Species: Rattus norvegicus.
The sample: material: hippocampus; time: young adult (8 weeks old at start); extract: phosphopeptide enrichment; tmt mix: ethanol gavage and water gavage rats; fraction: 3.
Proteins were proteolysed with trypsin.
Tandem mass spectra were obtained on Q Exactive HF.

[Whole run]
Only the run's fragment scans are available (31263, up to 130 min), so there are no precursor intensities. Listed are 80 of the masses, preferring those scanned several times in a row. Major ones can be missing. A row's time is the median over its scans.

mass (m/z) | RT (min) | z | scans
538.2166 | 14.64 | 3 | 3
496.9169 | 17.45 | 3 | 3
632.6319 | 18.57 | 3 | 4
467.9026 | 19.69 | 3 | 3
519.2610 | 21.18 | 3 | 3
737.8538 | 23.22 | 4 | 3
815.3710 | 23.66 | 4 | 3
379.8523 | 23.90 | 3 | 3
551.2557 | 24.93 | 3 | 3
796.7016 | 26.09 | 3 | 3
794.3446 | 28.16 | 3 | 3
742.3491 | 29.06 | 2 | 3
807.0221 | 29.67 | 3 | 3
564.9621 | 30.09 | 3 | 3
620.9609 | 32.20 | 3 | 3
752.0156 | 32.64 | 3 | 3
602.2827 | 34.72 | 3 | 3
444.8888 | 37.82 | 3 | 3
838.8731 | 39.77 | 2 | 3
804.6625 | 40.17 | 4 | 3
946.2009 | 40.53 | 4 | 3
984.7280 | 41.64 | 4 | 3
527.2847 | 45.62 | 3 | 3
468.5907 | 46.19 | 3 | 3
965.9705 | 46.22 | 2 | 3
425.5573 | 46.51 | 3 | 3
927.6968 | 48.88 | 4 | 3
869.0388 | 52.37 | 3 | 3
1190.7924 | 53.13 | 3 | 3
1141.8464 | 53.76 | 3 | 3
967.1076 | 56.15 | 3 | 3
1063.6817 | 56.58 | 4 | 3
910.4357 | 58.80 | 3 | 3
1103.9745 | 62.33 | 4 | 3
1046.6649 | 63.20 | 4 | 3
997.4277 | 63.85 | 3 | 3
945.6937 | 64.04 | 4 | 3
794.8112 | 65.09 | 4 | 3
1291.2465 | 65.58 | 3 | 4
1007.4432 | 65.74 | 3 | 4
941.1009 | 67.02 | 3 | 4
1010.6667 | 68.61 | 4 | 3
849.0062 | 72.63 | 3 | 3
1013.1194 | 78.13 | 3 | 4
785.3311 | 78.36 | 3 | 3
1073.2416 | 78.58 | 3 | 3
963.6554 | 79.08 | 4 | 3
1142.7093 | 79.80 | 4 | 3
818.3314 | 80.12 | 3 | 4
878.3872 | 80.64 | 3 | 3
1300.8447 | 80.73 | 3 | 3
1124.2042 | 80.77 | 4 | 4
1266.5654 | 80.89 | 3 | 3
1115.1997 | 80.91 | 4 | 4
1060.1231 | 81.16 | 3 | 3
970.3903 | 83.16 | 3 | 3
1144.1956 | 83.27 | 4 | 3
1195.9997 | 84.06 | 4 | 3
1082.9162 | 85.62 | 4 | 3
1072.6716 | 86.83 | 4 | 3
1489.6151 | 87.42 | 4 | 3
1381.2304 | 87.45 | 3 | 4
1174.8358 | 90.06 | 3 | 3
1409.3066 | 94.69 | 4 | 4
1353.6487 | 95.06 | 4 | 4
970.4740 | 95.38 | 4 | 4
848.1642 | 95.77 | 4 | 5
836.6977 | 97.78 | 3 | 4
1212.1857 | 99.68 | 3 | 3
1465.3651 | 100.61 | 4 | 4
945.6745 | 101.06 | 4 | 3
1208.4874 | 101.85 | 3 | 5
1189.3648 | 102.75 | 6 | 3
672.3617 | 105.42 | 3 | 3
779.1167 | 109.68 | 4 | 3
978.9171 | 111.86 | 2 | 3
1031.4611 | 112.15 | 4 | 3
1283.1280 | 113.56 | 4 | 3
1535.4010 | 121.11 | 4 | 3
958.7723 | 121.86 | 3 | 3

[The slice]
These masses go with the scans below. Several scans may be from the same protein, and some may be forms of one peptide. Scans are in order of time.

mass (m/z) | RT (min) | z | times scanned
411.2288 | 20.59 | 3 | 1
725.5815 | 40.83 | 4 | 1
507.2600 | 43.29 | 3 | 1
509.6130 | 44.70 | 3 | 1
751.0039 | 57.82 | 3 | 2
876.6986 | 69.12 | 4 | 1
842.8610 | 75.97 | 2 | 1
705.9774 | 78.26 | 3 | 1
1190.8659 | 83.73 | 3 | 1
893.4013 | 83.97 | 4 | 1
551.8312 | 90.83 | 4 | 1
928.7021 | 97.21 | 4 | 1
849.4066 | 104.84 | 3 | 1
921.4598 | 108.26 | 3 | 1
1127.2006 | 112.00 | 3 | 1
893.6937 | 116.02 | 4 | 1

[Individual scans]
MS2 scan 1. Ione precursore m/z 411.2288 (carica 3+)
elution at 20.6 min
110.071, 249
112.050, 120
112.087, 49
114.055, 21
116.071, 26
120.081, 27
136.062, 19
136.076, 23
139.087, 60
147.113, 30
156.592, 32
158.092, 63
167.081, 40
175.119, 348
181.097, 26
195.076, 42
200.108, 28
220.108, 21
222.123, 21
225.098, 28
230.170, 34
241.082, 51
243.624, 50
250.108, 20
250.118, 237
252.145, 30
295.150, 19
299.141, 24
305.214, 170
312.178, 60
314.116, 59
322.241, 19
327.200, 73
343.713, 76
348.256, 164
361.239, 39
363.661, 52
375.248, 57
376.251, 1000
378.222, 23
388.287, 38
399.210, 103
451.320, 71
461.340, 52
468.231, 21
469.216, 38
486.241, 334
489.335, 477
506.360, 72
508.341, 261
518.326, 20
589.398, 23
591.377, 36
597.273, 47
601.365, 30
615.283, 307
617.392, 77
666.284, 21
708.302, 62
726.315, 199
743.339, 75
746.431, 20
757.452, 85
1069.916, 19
Identified fragments: y1 = 175.119; y2 = 312.178; y2^2+ = 156.592; y3 = 399.210; y3^2+ = 200.108; y4 = 486.241; y4^2+ = 243.624; y5 = 615.283; y6 = 743.339; b1 = 376.251; b2 = 489.335; b3 = 617.392; b4 = 746.431; y1-NH3 = 158.092; y2-NH3 = 295.150; y4-H2O = 468.231; y4-NH3 = 469.216; y5-H2O = 597.273; y5-H2O^2+ = 299.141; y6-NH3 = 726.315; y6-NH3^2+ = 363.661; a1 = 348.256; a2 = 461.340; a3 = 589.398; int(SH) = 225.098; H immonium = 110.071; R-NH3 immonium = 112.087; intact tag = 305.214
First choice: (tmtpro)-ALQESSHR 0.99
Source protein: Synaptic vesicle 2-related protein (Svop, Q9Z2I7)

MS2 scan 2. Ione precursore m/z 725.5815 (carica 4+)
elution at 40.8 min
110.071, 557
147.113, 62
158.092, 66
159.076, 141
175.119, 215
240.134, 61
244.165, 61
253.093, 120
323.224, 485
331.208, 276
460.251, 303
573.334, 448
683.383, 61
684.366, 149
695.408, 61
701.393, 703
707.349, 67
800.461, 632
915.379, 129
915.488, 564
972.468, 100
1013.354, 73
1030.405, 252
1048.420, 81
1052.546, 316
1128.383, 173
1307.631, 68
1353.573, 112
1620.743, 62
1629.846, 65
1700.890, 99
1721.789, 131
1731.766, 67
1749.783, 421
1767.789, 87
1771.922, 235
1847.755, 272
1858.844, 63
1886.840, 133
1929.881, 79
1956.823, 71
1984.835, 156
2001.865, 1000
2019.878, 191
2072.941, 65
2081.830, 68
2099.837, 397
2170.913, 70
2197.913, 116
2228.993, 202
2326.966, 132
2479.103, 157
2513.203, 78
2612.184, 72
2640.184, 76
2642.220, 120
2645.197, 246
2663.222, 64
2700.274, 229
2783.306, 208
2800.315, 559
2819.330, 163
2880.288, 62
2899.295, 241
Identified fragments: y1 = 175.119; y3 = 331.208; y4 = 460.251; y5 = 573.334; y6 = 701.393; y7 = 800.461; y8 = 915.488; y9 = 1052.546; b15 = 1847.755; b17 = 2099.837; b19 = 2326.966; y1-NH3 = 158.092; y6-H2O = 683.383; y6-NH3 = 684.366; y12-H2O = 1307.631; b14-H3PO4 = 1620.743; b15-H3PO4 = 1749.783; b15-H2O^2+ = 915.379; b16-H3PO4 = 1886.840; b17-H3PO4 = 2001.865; b17-H2O = 2081.830; b19-H3PO4 = 2228.993; precursor = 2899.295; int(SA) = 159.076; int(HD) = 253.093; H immonium = 110.071
First choice: (tmtpro)-T(ph)GESARSEDDAASGEHDVQIEGVR 0.65; alternatively (tmtpro)-TGES(ph)ARSEDDAASGEHDVQIEGVR 0.15; alternatively (tmtpro)-TGESARS(ph)EDDAASGEHDVQIEGVR 0.05
Source protein: Synaptic vesicle 2-related protein (Svop, Q9Z2I7)

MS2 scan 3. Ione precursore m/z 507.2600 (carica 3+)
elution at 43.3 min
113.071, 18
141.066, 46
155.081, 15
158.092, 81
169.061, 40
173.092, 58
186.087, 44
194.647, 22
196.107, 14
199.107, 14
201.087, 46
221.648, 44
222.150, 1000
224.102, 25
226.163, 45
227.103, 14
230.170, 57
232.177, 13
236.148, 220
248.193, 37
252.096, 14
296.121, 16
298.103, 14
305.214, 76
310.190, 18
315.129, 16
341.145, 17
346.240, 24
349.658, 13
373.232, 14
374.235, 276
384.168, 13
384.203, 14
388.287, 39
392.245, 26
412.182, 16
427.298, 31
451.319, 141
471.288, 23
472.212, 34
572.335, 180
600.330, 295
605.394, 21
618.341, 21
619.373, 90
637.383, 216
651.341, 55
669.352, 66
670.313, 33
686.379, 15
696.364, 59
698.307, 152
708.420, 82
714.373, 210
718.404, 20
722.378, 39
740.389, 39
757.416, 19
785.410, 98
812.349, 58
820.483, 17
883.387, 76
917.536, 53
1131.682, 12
Identified fragments: y1 = 451.319; y1^2+ = 226.163; y3 = 637.383; y4 = 708.420; b1 = 472.212; b3 = 698.307; b4 = 812.349; b5 = 883.387; y3-H2O = 619.373; y3-H2O^2+ = 310.190; b2-H3PO4 = 471.288; b3-H3PO4 = 600.330; b4-H3PO4 = 714.373; b5-H3PO4 = 785.410; a3 = 670.313; int(ENA) = 315.129; int(PEN) = 341.145; int(PENA) = 412.182; intact tag = 305.214
First choice: (tmtpro)-S(ph)PENAEGK(tmtpro) 0.99
Source protein: High mobility group nucleosome-binding domain-containing protein 3 (Hmgn3, A0ABK0LI31)

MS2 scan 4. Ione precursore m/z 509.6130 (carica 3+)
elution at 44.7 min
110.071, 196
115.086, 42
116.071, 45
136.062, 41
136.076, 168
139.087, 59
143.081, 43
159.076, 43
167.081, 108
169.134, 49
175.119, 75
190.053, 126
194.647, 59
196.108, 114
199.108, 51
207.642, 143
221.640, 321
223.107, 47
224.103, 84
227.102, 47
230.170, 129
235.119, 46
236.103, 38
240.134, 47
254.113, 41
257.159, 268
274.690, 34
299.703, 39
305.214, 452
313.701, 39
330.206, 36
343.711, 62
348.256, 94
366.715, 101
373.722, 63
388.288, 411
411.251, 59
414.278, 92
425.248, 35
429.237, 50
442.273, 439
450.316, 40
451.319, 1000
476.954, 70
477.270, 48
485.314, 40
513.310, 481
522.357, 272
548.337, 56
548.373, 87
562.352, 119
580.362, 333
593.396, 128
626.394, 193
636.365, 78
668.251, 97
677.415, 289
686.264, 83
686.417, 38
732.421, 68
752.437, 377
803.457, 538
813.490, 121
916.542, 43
Identified fragments: y1 = 451.319; y2 = 580.362; y3 = 677.415; b1 = 442.273; b1^2+ = 221.640; b2 = 513.310; b2^2+ = 257.159; b3 = 626.394; b3^2+ = 313.701; y2-H2O = 562.352; y3-H2O^2+ = 330.206; y4-H3PO4^2+ = 373.722; y5-H3PO4 = 803.457; y6-H3PO4 = 916.542; b5-H3PO4 = 752.437; b6-H3PO4^2+ = 425.248; a1 = 414.278; a2 = 485.314; precursor-H3PO4^3+ = 476.954; int(PE-CO) = 199.108; int(PE) = 227.102; H immonium = 110.071; intact tag = 305.214
First choice: (tmtpro)-HALGS(ph)PEK(tmtpro) 0.99
Source protein: Potential RabGAP (Tbc1d10a, Q566D9)

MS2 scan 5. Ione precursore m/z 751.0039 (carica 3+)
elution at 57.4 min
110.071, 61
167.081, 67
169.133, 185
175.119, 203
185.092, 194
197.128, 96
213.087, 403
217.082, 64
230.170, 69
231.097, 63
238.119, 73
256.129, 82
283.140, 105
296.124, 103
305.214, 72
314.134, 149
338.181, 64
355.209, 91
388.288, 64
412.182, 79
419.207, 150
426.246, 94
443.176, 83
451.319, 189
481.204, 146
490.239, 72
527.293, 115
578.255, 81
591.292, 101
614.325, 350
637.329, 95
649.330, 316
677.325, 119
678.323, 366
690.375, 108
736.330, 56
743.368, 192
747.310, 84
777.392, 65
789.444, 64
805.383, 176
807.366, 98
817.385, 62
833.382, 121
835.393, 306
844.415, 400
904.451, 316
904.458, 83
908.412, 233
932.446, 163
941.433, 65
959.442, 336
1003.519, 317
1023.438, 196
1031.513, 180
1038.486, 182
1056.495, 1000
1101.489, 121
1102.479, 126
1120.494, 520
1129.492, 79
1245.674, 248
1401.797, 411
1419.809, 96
Identified fragments: no assignments
First choice: unidentified

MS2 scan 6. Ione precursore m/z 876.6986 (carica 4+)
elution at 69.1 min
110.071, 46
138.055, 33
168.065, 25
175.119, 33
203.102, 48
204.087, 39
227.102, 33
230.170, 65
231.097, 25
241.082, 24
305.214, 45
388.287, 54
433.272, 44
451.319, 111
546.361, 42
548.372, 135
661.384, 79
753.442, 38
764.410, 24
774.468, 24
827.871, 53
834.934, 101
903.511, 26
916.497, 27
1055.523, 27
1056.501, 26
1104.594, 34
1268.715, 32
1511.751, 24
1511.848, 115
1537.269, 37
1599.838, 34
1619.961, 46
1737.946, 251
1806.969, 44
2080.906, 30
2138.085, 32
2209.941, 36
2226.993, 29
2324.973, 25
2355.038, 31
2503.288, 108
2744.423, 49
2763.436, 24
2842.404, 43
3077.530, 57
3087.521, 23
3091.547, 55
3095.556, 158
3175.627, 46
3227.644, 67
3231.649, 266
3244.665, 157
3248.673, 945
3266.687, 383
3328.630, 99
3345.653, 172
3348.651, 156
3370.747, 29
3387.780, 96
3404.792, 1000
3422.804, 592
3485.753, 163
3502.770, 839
Identified fragments: y1 = 451.319; y4 = 753.442; y5 = 916.497; y9 = 1268.715; y11 = 1511.848; y13 = 1737.946; b1 = 433.272; b2 = 546.361; b3 = 661.384; b4 = 774.468; b5 = 903.511; b7 = 1104.594; b11 = 1599.838; y14-H3PO4 = 1806.969; y20-H3PO4 = 2503.288; b12-H3PO4^2+ = 834.934; b16-H3PO4 = 2138.085; intact tag = 305.214
First choice: (tmtpro)-QIDLESNPQNRS(ph)PESRPGVVYSNTK(tmtpro) 0.99
Source protein: Helicase with zinc finger (Helz, A0A8I6AMR5)

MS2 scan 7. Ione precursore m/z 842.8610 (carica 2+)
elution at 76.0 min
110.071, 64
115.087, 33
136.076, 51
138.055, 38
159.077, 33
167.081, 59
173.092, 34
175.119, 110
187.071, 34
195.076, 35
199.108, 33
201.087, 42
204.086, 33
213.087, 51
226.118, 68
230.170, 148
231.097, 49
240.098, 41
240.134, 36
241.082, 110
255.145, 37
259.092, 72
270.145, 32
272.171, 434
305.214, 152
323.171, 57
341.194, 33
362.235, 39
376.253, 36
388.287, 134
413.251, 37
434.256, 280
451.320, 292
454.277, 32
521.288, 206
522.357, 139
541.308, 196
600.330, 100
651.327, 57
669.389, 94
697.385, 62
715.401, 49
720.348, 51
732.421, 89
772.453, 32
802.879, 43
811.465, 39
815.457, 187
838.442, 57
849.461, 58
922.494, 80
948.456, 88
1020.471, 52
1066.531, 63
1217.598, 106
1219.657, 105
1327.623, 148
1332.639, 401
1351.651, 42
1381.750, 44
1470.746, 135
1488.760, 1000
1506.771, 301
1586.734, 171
Identified fragments: y1 = 175.119; y2 = 272.171; b1 = 362.235; b4 = 651.327; y2-NH3 = 255.145; y3-H3PO4 = 341.194; y4-H3PO4 = 454.277; y5-H3PO4 = 541.308; b5-H3PO4 = 720.348; b7-H3PO4 = 948.456; intact tag = 305.214
First choice: (tmtpro)-GSSDS(ph)LDSLS(ph)PR 0.95
Source protein: Neurabin-1 (Ppp1r9a, O35867)

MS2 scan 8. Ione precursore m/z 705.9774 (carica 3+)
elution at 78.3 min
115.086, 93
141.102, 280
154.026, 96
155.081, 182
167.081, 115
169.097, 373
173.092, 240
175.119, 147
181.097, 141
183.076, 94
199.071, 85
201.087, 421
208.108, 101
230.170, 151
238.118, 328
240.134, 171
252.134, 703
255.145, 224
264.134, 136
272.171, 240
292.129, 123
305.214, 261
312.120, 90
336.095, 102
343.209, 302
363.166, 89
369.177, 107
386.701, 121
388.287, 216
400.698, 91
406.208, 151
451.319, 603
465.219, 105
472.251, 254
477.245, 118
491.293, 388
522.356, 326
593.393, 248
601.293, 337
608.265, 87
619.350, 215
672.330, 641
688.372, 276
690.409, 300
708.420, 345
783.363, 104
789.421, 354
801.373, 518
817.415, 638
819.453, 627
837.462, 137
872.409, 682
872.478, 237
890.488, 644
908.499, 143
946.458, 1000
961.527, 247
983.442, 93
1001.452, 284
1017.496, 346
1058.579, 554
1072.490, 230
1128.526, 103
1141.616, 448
Identified fragments: y1 = 175.119; y2 = 272.171; y3 = 343.209; y4 = 472.251; y5 = 601.293; y6 = 672.330; y7 = 801.373; y8 = 872.409; y9 = 1001.452; y10 = 1072.490; b1 = 491.293; b2 = 619.350; y2-NH3 = 255.145; y7-H2O = 783.363; y9-H2O = 983.442; b3-H3PO4 = 688.372; b4-H3PO4 = 817.415; b5-H3PO4 = 946.458; b6-H3PO4 = 1017.496; intact tag = 305.214
First choice: (tmtpro)-WQS(ph)EEAEAEAEEAPR 0.99
Source protein: LIM domain and actin-binding protein 1 (Lima1, F1LR10)

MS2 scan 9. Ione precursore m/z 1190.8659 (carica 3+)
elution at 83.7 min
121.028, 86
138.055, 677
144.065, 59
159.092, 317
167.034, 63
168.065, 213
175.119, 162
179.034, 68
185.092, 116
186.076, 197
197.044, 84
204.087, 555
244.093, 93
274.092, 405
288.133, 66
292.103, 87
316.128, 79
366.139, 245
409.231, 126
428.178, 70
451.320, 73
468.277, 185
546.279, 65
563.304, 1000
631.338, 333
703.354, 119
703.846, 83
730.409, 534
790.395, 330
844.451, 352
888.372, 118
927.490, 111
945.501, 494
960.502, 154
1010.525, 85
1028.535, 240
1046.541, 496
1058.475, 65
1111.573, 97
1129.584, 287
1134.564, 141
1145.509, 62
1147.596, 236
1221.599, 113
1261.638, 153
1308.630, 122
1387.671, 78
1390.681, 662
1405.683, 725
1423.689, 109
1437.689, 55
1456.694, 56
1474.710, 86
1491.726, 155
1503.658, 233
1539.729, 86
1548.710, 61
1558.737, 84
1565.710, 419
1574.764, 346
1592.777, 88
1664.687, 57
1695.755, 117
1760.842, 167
Identified fragments: y1 = 175.119; y3 = 409.231; y5 = 563.304; y8 = 888.372; y10 = 1058.475; y11 = 1145.509; y15 = 1503.658; b1 = 468.277; b2 = 631.338; b3 = 730.409; b4 = 844.451; b5 = 945.501; b6 = 1046.541; b7 = 1147.596; b8 = 1261.638; b9 = 1390.681; b10 = 1491.726; b11 = 1592.777; y5-NH3 = 546.279; y8-H3PO4 = 790.395; y10-H3PO4 = 960.502; y12-H3PO4 = 1134.564; y13-H3PO4 = 1221.599; y14-H3PO4 = 1308.630; y15-H3PO4 = 1405.683; y16-H3PO4 = 1565.710; b5-H2O = 927.490; b6-H2O = 1028.535; b7-H2O = 1129.584; b10-NH3 = 1474.710; b11-H2O = 1574.764; b12-H2O = 1760.842; int(PS) = 185.092; int(NE) = 244.093; int(TW) = 288.133; int(WE) = 316.128; W immonium = 159.092
First choice: (tmtpro)-YYVNTTTNETTWEC(cam)PSSSSGISAS(ph)PGPHR 0.95
Source protein: Growth arrest-specific protein 7 (Gas7, A0A8I5ZM72)

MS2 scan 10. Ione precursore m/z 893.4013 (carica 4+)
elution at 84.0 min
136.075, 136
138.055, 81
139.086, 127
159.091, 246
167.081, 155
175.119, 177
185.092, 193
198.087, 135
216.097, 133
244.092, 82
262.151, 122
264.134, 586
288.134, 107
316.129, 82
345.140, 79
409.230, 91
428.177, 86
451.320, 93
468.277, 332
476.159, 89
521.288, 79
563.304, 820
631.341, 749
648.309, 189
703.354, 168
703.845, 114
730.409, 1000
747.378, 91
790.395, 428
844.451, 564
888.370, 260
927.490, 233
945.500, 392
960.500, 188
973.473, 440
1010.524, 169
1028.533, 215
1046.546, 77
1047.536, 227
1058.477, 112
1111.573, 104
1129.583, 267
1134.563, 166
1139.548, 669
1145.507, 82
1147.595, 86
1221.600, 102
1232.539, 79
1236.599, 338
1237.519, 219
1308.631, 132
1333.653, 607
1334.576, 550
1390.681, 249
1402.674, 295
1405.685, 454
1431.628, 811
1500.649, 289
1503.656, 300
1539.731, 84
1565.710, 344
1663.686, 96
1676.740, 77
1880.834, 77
Same neutral mass as scan 9, in a different charge state and at about the same time. Recurring here: that scan's b9, y1, y3, y5, y8, y10, y11 and y15.
Identified fragments: y1 = 175.119; y3 = 409.230; y5 = 563.304; y8 = 888.370; y10 = 1058.477; y11 = 1145.507; y12 = 1232.539; y15 = 1503.656; y16 = 1663.686; b1 = 468.277; b2 = 631.341; b3 = 730.409; b4 = 844.451; b5 = 945.500; b6 = 1046.546; b7 = 1147.595; b9 = 1390.681; y8-H3PO4 = 790.395; y10-H3PO4 = 960.500; y11-H3PO4 = 1047.536; y12-H3PO4 = 1134.563; y13-H3PO4 = 1221.600; y14-H3PO4 = 1308.631; y15-H3PO4 = 1405.685; y16-H3PO4 = 1565.710; y18-H3PO4 = 1880.834; b5-H2O = 927.490; b6-H2O = 1028.533; b7-H2O = 1129.583; int(PS-H2O) = 167.081; int(PS) = 185.092; int(NT-H2O) = 198.087; int(NT) = 216.097; int(NE) = 244.092; int(TW) = 288.134; int(WE) = 316.129; int(TNE) = 345.140; int(WEC(cam)) = 476.159; Y immonium = 136.075; W immonium = 159.091
First choice: (tmtpro)-YYVNTTTNETTWEC(cam)PSSSSGISAS(ph)PGPHR 0.95
Source protein: Growth arrest-specific protein 7 (Gas7, A0A8I5ZM72)

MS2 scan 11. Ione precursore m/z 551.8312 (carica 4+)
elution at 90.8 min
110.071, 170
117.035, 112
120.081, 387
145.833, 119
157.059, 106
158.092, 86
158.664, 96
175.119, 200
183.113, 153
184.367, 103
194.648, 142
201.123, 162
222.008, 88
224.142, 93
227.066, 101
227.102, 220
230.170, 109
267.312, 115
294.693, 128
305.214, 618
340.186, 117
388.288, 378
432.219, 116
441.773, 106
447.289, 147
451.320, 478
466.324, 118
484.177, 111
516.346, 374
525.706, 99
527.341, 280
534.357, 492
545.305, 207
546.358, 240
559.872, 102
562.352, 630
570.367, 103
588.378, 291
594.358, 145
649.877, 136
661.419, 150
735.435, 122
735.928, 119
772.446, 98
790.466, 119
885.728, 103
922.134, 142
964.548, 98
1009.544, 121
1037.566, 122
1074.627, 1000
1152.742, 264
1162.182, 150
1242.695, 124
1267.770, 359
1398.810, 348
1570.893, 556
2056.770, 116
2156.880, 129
Identified fragments: y1 = 451.320; y2 = 588.378; y2^2+ = 294.693; y6 = 1074.627; y7^2+ = 594.358; y10^2+ = 772.446; b2 = 562.352; b3 = 661.419; b4 = 790.466; y2-H2O = 570.367; y8-NH3^2+ = 649.877; a2 = 534.357; precursor^3+ = 735.435; int(LPE) = 340.186; H immonium = 110.071; F immonium = 120.081; intact tag = 305.214
First choice: EK(tmtpro)VEVQLPELFHK(tmtpro) 0.99
Source protein: Voltage-gated potassium channel subunit beta-2 (Kcnab2, P62483)

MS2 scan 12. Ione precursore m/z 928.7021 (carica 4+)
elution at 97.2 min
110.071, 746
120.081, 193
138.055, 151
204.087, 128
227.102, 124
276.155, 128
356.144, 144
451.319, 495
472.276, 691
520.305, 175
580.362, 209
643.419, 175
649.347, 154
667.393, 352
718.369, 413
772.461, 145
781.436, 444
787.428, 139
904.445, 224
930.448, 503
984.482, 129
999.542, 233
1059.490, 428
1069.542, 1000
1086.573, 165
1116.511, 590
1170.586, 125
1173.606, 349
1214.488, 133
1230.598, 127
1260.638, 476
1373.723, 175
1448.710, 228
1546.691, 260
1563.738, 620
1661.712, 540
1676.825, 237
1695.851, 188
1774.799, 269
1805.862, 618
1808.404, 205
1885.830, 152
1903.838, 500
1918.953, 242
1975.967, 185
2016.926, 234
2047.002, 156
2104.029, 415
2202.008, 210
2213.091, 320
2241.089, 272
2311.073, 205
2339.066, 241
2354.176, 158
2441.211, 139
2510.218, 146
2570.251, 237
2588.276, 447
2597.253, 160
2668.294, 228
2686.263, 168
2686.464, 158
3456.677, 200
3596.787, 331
Identified fragments: y1 = 451.319; y2 = 580.362; y3 = 667.393; y4 = 781.436; y6 = 999.542; y7 = 1086.573; y8 = 1173.606; y9 = 1260.638; y10 = 1373.723; y14 = 1695.851; b5 = 984.482; b10 = 1546.691; b11 = 1661.712; b12 = 1774.799; b13 = 1903.838; b14 = 2016.926; b17 = 2202.008; b18 = 2339.066; y7-NH3 = 1069.542; b3-H3PO4 = 643.419; b4-H3PO4 = 772.461; b10-H3PO4 = 1448.710; b11-H3PO4 = 1563.738; b12-H3PO4 = 1676.825; b13-H3PO4 = 1805.862; b13-H2O = 1885.830; b14-H3PO4 = 1918.953; b15-H3PO4 = 1975.967; b16-H3PO4 = 2047.002; b17-H3PO4 = 2104.029; b18-H3PO4 = 2241.089; b19-H3PO4 = 2354.176; b20-H3PO4 = 2441.211; a18 = 2311.073; H immonium = 110.071; F immonium = 120.081
First choice: (tmtpro)-RLS(ph)ENSC(cam)SLDDLEIGAGHLSSSAFNSEK(tmtpro) 0.75; alternatively (tmtpro)-RLSENS(ph)C(cam)SLDDLEIGAGHLSSSAFNSEK(tmtpro) 0.15; alternatively (tmtpro)-RLSENSC(cam)S(ph)LDDLEIGAGHLSSSAFNSEK(tmtpro) 0.10
Source protein: LIM domain and actin-binding protein 1 (Lima1, F1LR10)

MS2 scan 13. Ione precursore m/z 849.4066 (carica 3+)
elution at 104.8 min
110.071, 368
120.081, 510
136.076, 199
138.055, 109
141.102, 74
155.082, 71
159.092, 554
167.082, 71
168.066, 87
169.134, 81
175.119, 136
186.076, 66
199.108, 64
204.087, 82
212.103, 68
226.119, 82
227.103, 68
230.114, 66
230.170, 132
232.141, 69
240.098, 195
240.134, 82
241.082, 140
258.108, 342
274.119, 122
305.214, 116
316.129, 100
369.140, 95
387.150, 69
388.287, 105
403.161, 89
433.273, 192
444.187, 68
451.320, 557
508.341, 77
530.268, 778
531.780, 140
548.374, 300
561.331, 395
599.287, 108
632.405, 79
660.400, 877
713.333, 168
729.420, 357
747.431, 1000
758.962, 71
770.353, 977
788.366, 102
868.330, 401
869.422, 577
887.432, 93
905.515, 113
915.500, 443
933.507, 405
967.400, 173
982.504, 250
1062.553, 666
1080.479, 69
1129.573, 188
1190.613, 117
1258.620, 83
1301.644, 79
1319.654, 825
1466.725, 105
Identified fragments: y1 = 175.119; y2 = 232.141; y6 = 530.268; y9 = 868.330; y10 = 967.400; y11 = 1080.479; b1 = 433.273; b2 = 561.331; b3 = 660.400; b4 = 747.431; b5 = 933.507; b6 = 1062.553; b7 = 1190.613; b8 = 1319.654; b9 = 1466.725; y7-H3PO4 = 599.287; y8-H3PO4 = 713.333; y9-H3PO4 = 770.353; y10-H3PO4 = 869.422; y11-H3PO4 = 982.504; y12-H3PO4 = 1129.573; y13-H3PO4 = 1258.620; b4-H2O = 729.420; b5-H2O = 915.500; b8-H2O = 1301.644; a3 = 632.405; a5 = 905.515; int(PG) = 155.082; int(PGG) = 212.103; int(EQ-CO) = 230.114; int(EQ-H2O) = 240.098; int(EQ) = 258.108; int(SW) = 274.119; int(WE) = 316.129; int(EQE-H2O) = 369.140; int(EQE) = 387.150; int(SWE) = 403.161; int(WEQ) = 444.187; F immonium = 120.081; W immonium = 159.092; intact tag = 305.214
First choice: (tmtpro)-QQVSWEQEFLVGNS(ph)PGGSGR 0.99
Source protein: Spindlin interactor and repressor of chromatin binding (Spindoc, A0A0G2KB48)

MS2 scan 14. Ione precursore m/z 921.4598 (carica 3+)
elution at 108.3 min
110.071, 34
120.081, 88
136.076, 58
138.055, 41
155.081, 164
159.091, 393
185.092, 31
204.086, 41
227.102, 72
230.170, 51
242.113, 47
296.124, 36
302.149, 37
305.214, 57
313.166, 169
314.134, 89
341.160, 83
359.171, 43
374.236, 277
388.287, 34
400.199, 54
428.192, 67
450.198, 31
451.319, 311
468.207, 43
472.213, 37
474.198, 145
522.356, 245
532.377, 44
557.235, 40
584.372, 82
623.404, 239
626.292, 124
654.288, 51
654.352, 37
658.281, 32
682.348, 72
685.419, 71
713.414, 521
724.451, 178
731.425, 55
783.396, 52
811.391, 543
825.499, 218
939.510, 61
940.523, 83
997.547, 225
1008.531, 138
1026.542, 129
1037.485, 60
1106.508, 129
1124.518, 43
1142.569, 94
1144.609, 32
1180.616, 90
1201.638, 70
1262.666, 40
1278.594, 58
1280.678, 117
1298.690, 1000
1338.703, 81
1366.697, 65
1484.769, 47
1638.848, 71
Identified fragments: y1 = 451.319; y2 = 522.356; y3 = 623.404; y4 = 724.451; y5 = 825.499; y6 = 940.523; y7 = 997.547; y8 = 1144.609; y9 = 1201.638; y10 = 1298.690; y11 = 1484.769; y13 = 1638.848; b1 = 472.213; b3 = 682.348; b4 = 811.391; b6 = 1037.485; b7 = 1124.518; b9 = 1278.594; y10-H2O = 1280.678; b3-H3PO4 = 584.372; b4-H3PO4 = 713.414; b6-H3PO4 = 939.510; b7-H3PO4 = 1026.542; b7-H2O = 1106.508; b9-H3PO4 = 1180.616; b10-H3PO4 = 1366.697; a3 = 654.352; a4 = 783.396; int(PG) = 155.081; int(SP) = 185.092; int(EP) = 227.102; int(SPG) = 242.113; int(PES-H2O) = 296.124; int(PGF) = 302.149; int(PES) = 314.134; int(PGW) = 341.160; int(PGFG) = 359.171; int(SPGW) = 428.192; int(PESPG) = 468.207; int(PGFGD) = 474.198; int(PESPGW) = 654.288; F immonium = 120.081; W immonium = 159.091; intact tag = 305.214
First choice: (tmtpro)-S(ph)PLEPESPGWPGFGDTTTAK(tmtpro) 0.99
Source protein: LIM domain and actin-binding protein 1 (Lima1, F1LR10)

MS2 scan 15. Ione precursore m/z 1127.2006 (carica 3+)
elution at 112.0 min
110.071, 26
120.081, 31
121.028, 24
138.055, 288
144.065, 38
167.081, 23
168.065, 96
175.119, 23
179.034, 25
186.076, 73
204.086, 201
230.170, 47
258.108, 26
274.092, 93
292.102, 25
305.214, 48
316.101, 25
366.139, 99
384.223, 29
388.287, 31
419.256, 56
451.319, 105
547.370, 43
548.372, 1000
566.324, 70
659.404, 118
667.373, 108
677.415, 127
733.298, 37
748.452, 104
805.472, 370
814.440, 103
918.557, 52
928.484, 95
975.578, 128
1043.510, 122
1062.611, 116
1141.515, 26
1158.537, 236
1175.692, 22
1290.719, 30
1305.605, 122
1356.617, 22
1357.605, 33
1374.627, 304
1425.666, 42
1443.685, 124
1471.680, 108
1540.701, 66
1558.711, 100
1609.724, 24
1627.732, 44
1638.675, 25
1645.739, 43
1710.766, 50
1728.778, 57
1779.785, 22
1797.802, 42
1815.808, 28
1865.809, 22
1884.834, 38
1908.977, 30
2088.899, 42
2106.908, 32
Identified fragments: y1 = 451.319; y2 = 548.372; y3 = 677.415; y4 = 748.452; y5 = 805.472; y6 = 918.557; y7 = 975.578; y8 = 1062.611; y9 = 1175.692; y10 = 1290.719; b1 = 419.256; b2 = 566.324; b3 = 667.373; b4 = 814.440; b5 = 928.484; b6 = 1043.510; b7 = 1158.537; b8 = 1305.605; y3-H2O = 659.404; b7-NH3 = 1141.515; b9-H3PO4 = 1374.627; b10-H3PO4 = 1471.680; b11-H3PO4 = 1558.711; b11-H2O = 1638.675; b12-H3PO4 = 1645.739; b17-H3PO4 = 2106.908; int(GAE) = 258.108; F immonium = 120.081; intact tag = 305.214
First choice: (tmtpro)-NFTFNDDFS(ph)PSSTSSADLSGLGAEPK(tmtpro) 0.95
Source protein: Neurabin-1 (Ppp1r9a, O35867)

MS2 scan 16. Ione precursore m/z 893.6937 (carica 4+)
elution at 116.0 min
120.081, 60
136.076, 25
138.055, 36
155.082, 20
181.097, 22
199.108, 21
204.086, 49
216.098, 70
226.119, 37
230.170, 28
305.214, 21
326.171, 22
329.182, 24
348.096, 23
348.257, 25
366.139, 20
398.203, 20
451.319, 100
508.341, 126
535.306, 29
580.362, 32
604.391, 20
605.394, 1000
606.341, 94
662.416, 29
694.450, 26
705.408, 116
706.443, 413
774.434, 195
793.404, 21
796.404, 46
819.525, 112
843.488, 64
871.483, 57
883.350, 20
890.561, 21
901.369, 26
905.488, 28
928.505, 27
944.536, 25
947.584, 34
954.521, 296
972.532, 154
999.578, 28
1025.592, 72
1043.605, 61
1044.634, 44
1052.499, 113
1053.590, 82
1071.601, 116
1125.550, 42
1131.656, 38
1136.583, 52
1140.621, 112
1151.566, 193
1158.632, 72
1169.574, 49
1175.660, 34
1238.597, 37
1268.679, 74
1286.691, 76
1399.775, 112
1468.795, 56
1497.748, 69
Identified fragments: y1 = 451.319; y2 = 508.341; y3 = 605.394; y4 = 706.443; y5 = 819.525; y6 = 890.561; y7 = 947.584; y8 = 1044.634; b2 = 535.306; b3 = 606.341; b4 = 705.408; b8 = 1169.574; b11 = 1497.748; b5-H3PO4 = 774.434; b6-H3PO4 = 871.483; b7-H3PO4 = 972.532; b7-H2O = 1052.499; b8-H3PO4 = 1071.601; b8-H2O = 1151.566; b9-H3PO4 = 1158.632; b9-H2O = 1238.597; b10-H3PO4 = 1286.691; b11-H3PO4 = 1399.775; int(PG) = 155.082; int(PT-H2O) = 181.097; int(PT) = 199.108; int(SQ) = 216.098; int(PGA) = 226.119; int(SQL) = 329.182; F immonium = 120.081; intact tag = 305.214
First choice: (tmtpro)-TEAVS(ph)PTVSQLS(ph)AVFENSESPGAITPGK(tmtpro) 0.35; alternatively (tmtpro)-TEAVS(ph)PTVSQLSAVFENSES(ph)PGAITPGK(tmtpro) 0.30; alternatively (tmtpro)-TEAVS(ph)PTVSQLSAVFENS(ph)ESPGAITPGK(tmtpro) 0.30
Source protein: Neurabin-1 (Ppp1r9a, O35867)

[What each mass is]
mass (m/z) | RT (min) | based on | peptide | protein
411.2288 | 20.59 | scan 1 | (tmtpro)-ALQESSHR | Svop
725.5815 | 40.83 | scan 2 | (tmtpro)-T(ph)GESARSEDDAASGEHDVQIEGVR (site uncertain) | Svop
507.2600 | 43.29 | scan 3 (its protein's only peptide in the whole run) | (tmtpro)-S(ph)PENAEGK(tmtpro) | Hmgn3 (rests on one peptide)
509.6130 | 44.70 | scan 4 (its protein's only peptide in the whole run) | (tmtpro)-HALGS(ph)PEK(tmtpro) | Tbc1d10a (rests on one peptide)
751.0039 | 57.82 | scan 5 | unlabelled | -
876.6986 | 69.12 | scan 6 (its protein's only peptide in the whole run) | (tmtpro)-QIDLESNPQNRS(ph)PESRPGVVYSNTK(tmtpro) | Helz (rests on one peptide)
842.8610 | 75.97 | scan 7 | (tmtpro)-GSSDS(ph)LDSLS(ph)PR | Ppp1r9a
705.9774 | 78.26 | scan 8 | (tmtpro)-WQS(ph)EEAEAEAEEAPR | Lima1
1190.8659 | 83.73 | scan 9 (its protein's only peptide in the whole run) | (tmtpro)-YYVNTTTNETTWEC(cam)PSSSSGISAS(ph)PGPHR | Gas7 (rests on one peptide)
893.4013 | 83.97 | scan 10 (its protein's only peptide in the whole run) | (tmtpro)-YYVNTTTNETTWEC(cam)PSSSSGISAS(ph)PGPHR | Gas7 (rests on one peptide)
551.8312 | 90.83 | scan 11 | EK(tmtpro)VEVQLPELFHK(tmtpro) | Kcnab2
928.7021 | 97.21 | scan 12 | (tmtpro)-RLS(ph)ENSC(cam)SLDDLEIGAGHLSSSAFNSEK(tmtpro) (site uncertain) | Lima1
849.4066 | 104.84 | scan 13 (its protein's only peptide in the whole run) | (tmtpro)-QQVSWEQEFLVGNS(ph)PGGSGR | Spindoc (rests on one peptide)
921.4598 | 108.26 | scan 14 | (tmtpro)-S(ph)PLEPESPGWPGFGDTTTAK(tmtpro) | Lima1
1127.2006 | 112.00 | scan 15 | (tmtpro)-NFTFNDDFS(ph)PSSTSSADLSGLGAEPK(tmtpro) | Ppp1r9a
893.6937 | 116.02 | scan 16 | (tmtpro)-TEAVS(ph)PTVSQLS(ph)AVFENSESPGAITPGK(tmtpro) (site uncertain) | Ppp1r9a

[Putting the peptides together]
- Scans 1 and 2: 2 peptides of Synaptic vesicle 2-related protein (Svop, Q9Z2I7). These scans cover residues 19-42 and 516-523 of its 548 residues.
- Scans 7, 15 and 16: 3 peptides of Neurabin-1 (Ppp1r9a, O35867). These scans cover residues 183-222 and 921-946 of its 1095 residues.
- Scans 8, 12 and 14: 3 peptides of LIM domain and actin-binding protein 1 (Lima1, F1LR10). These scans cover residues 223-250, 651-665 and 697-716 of its 755 residues.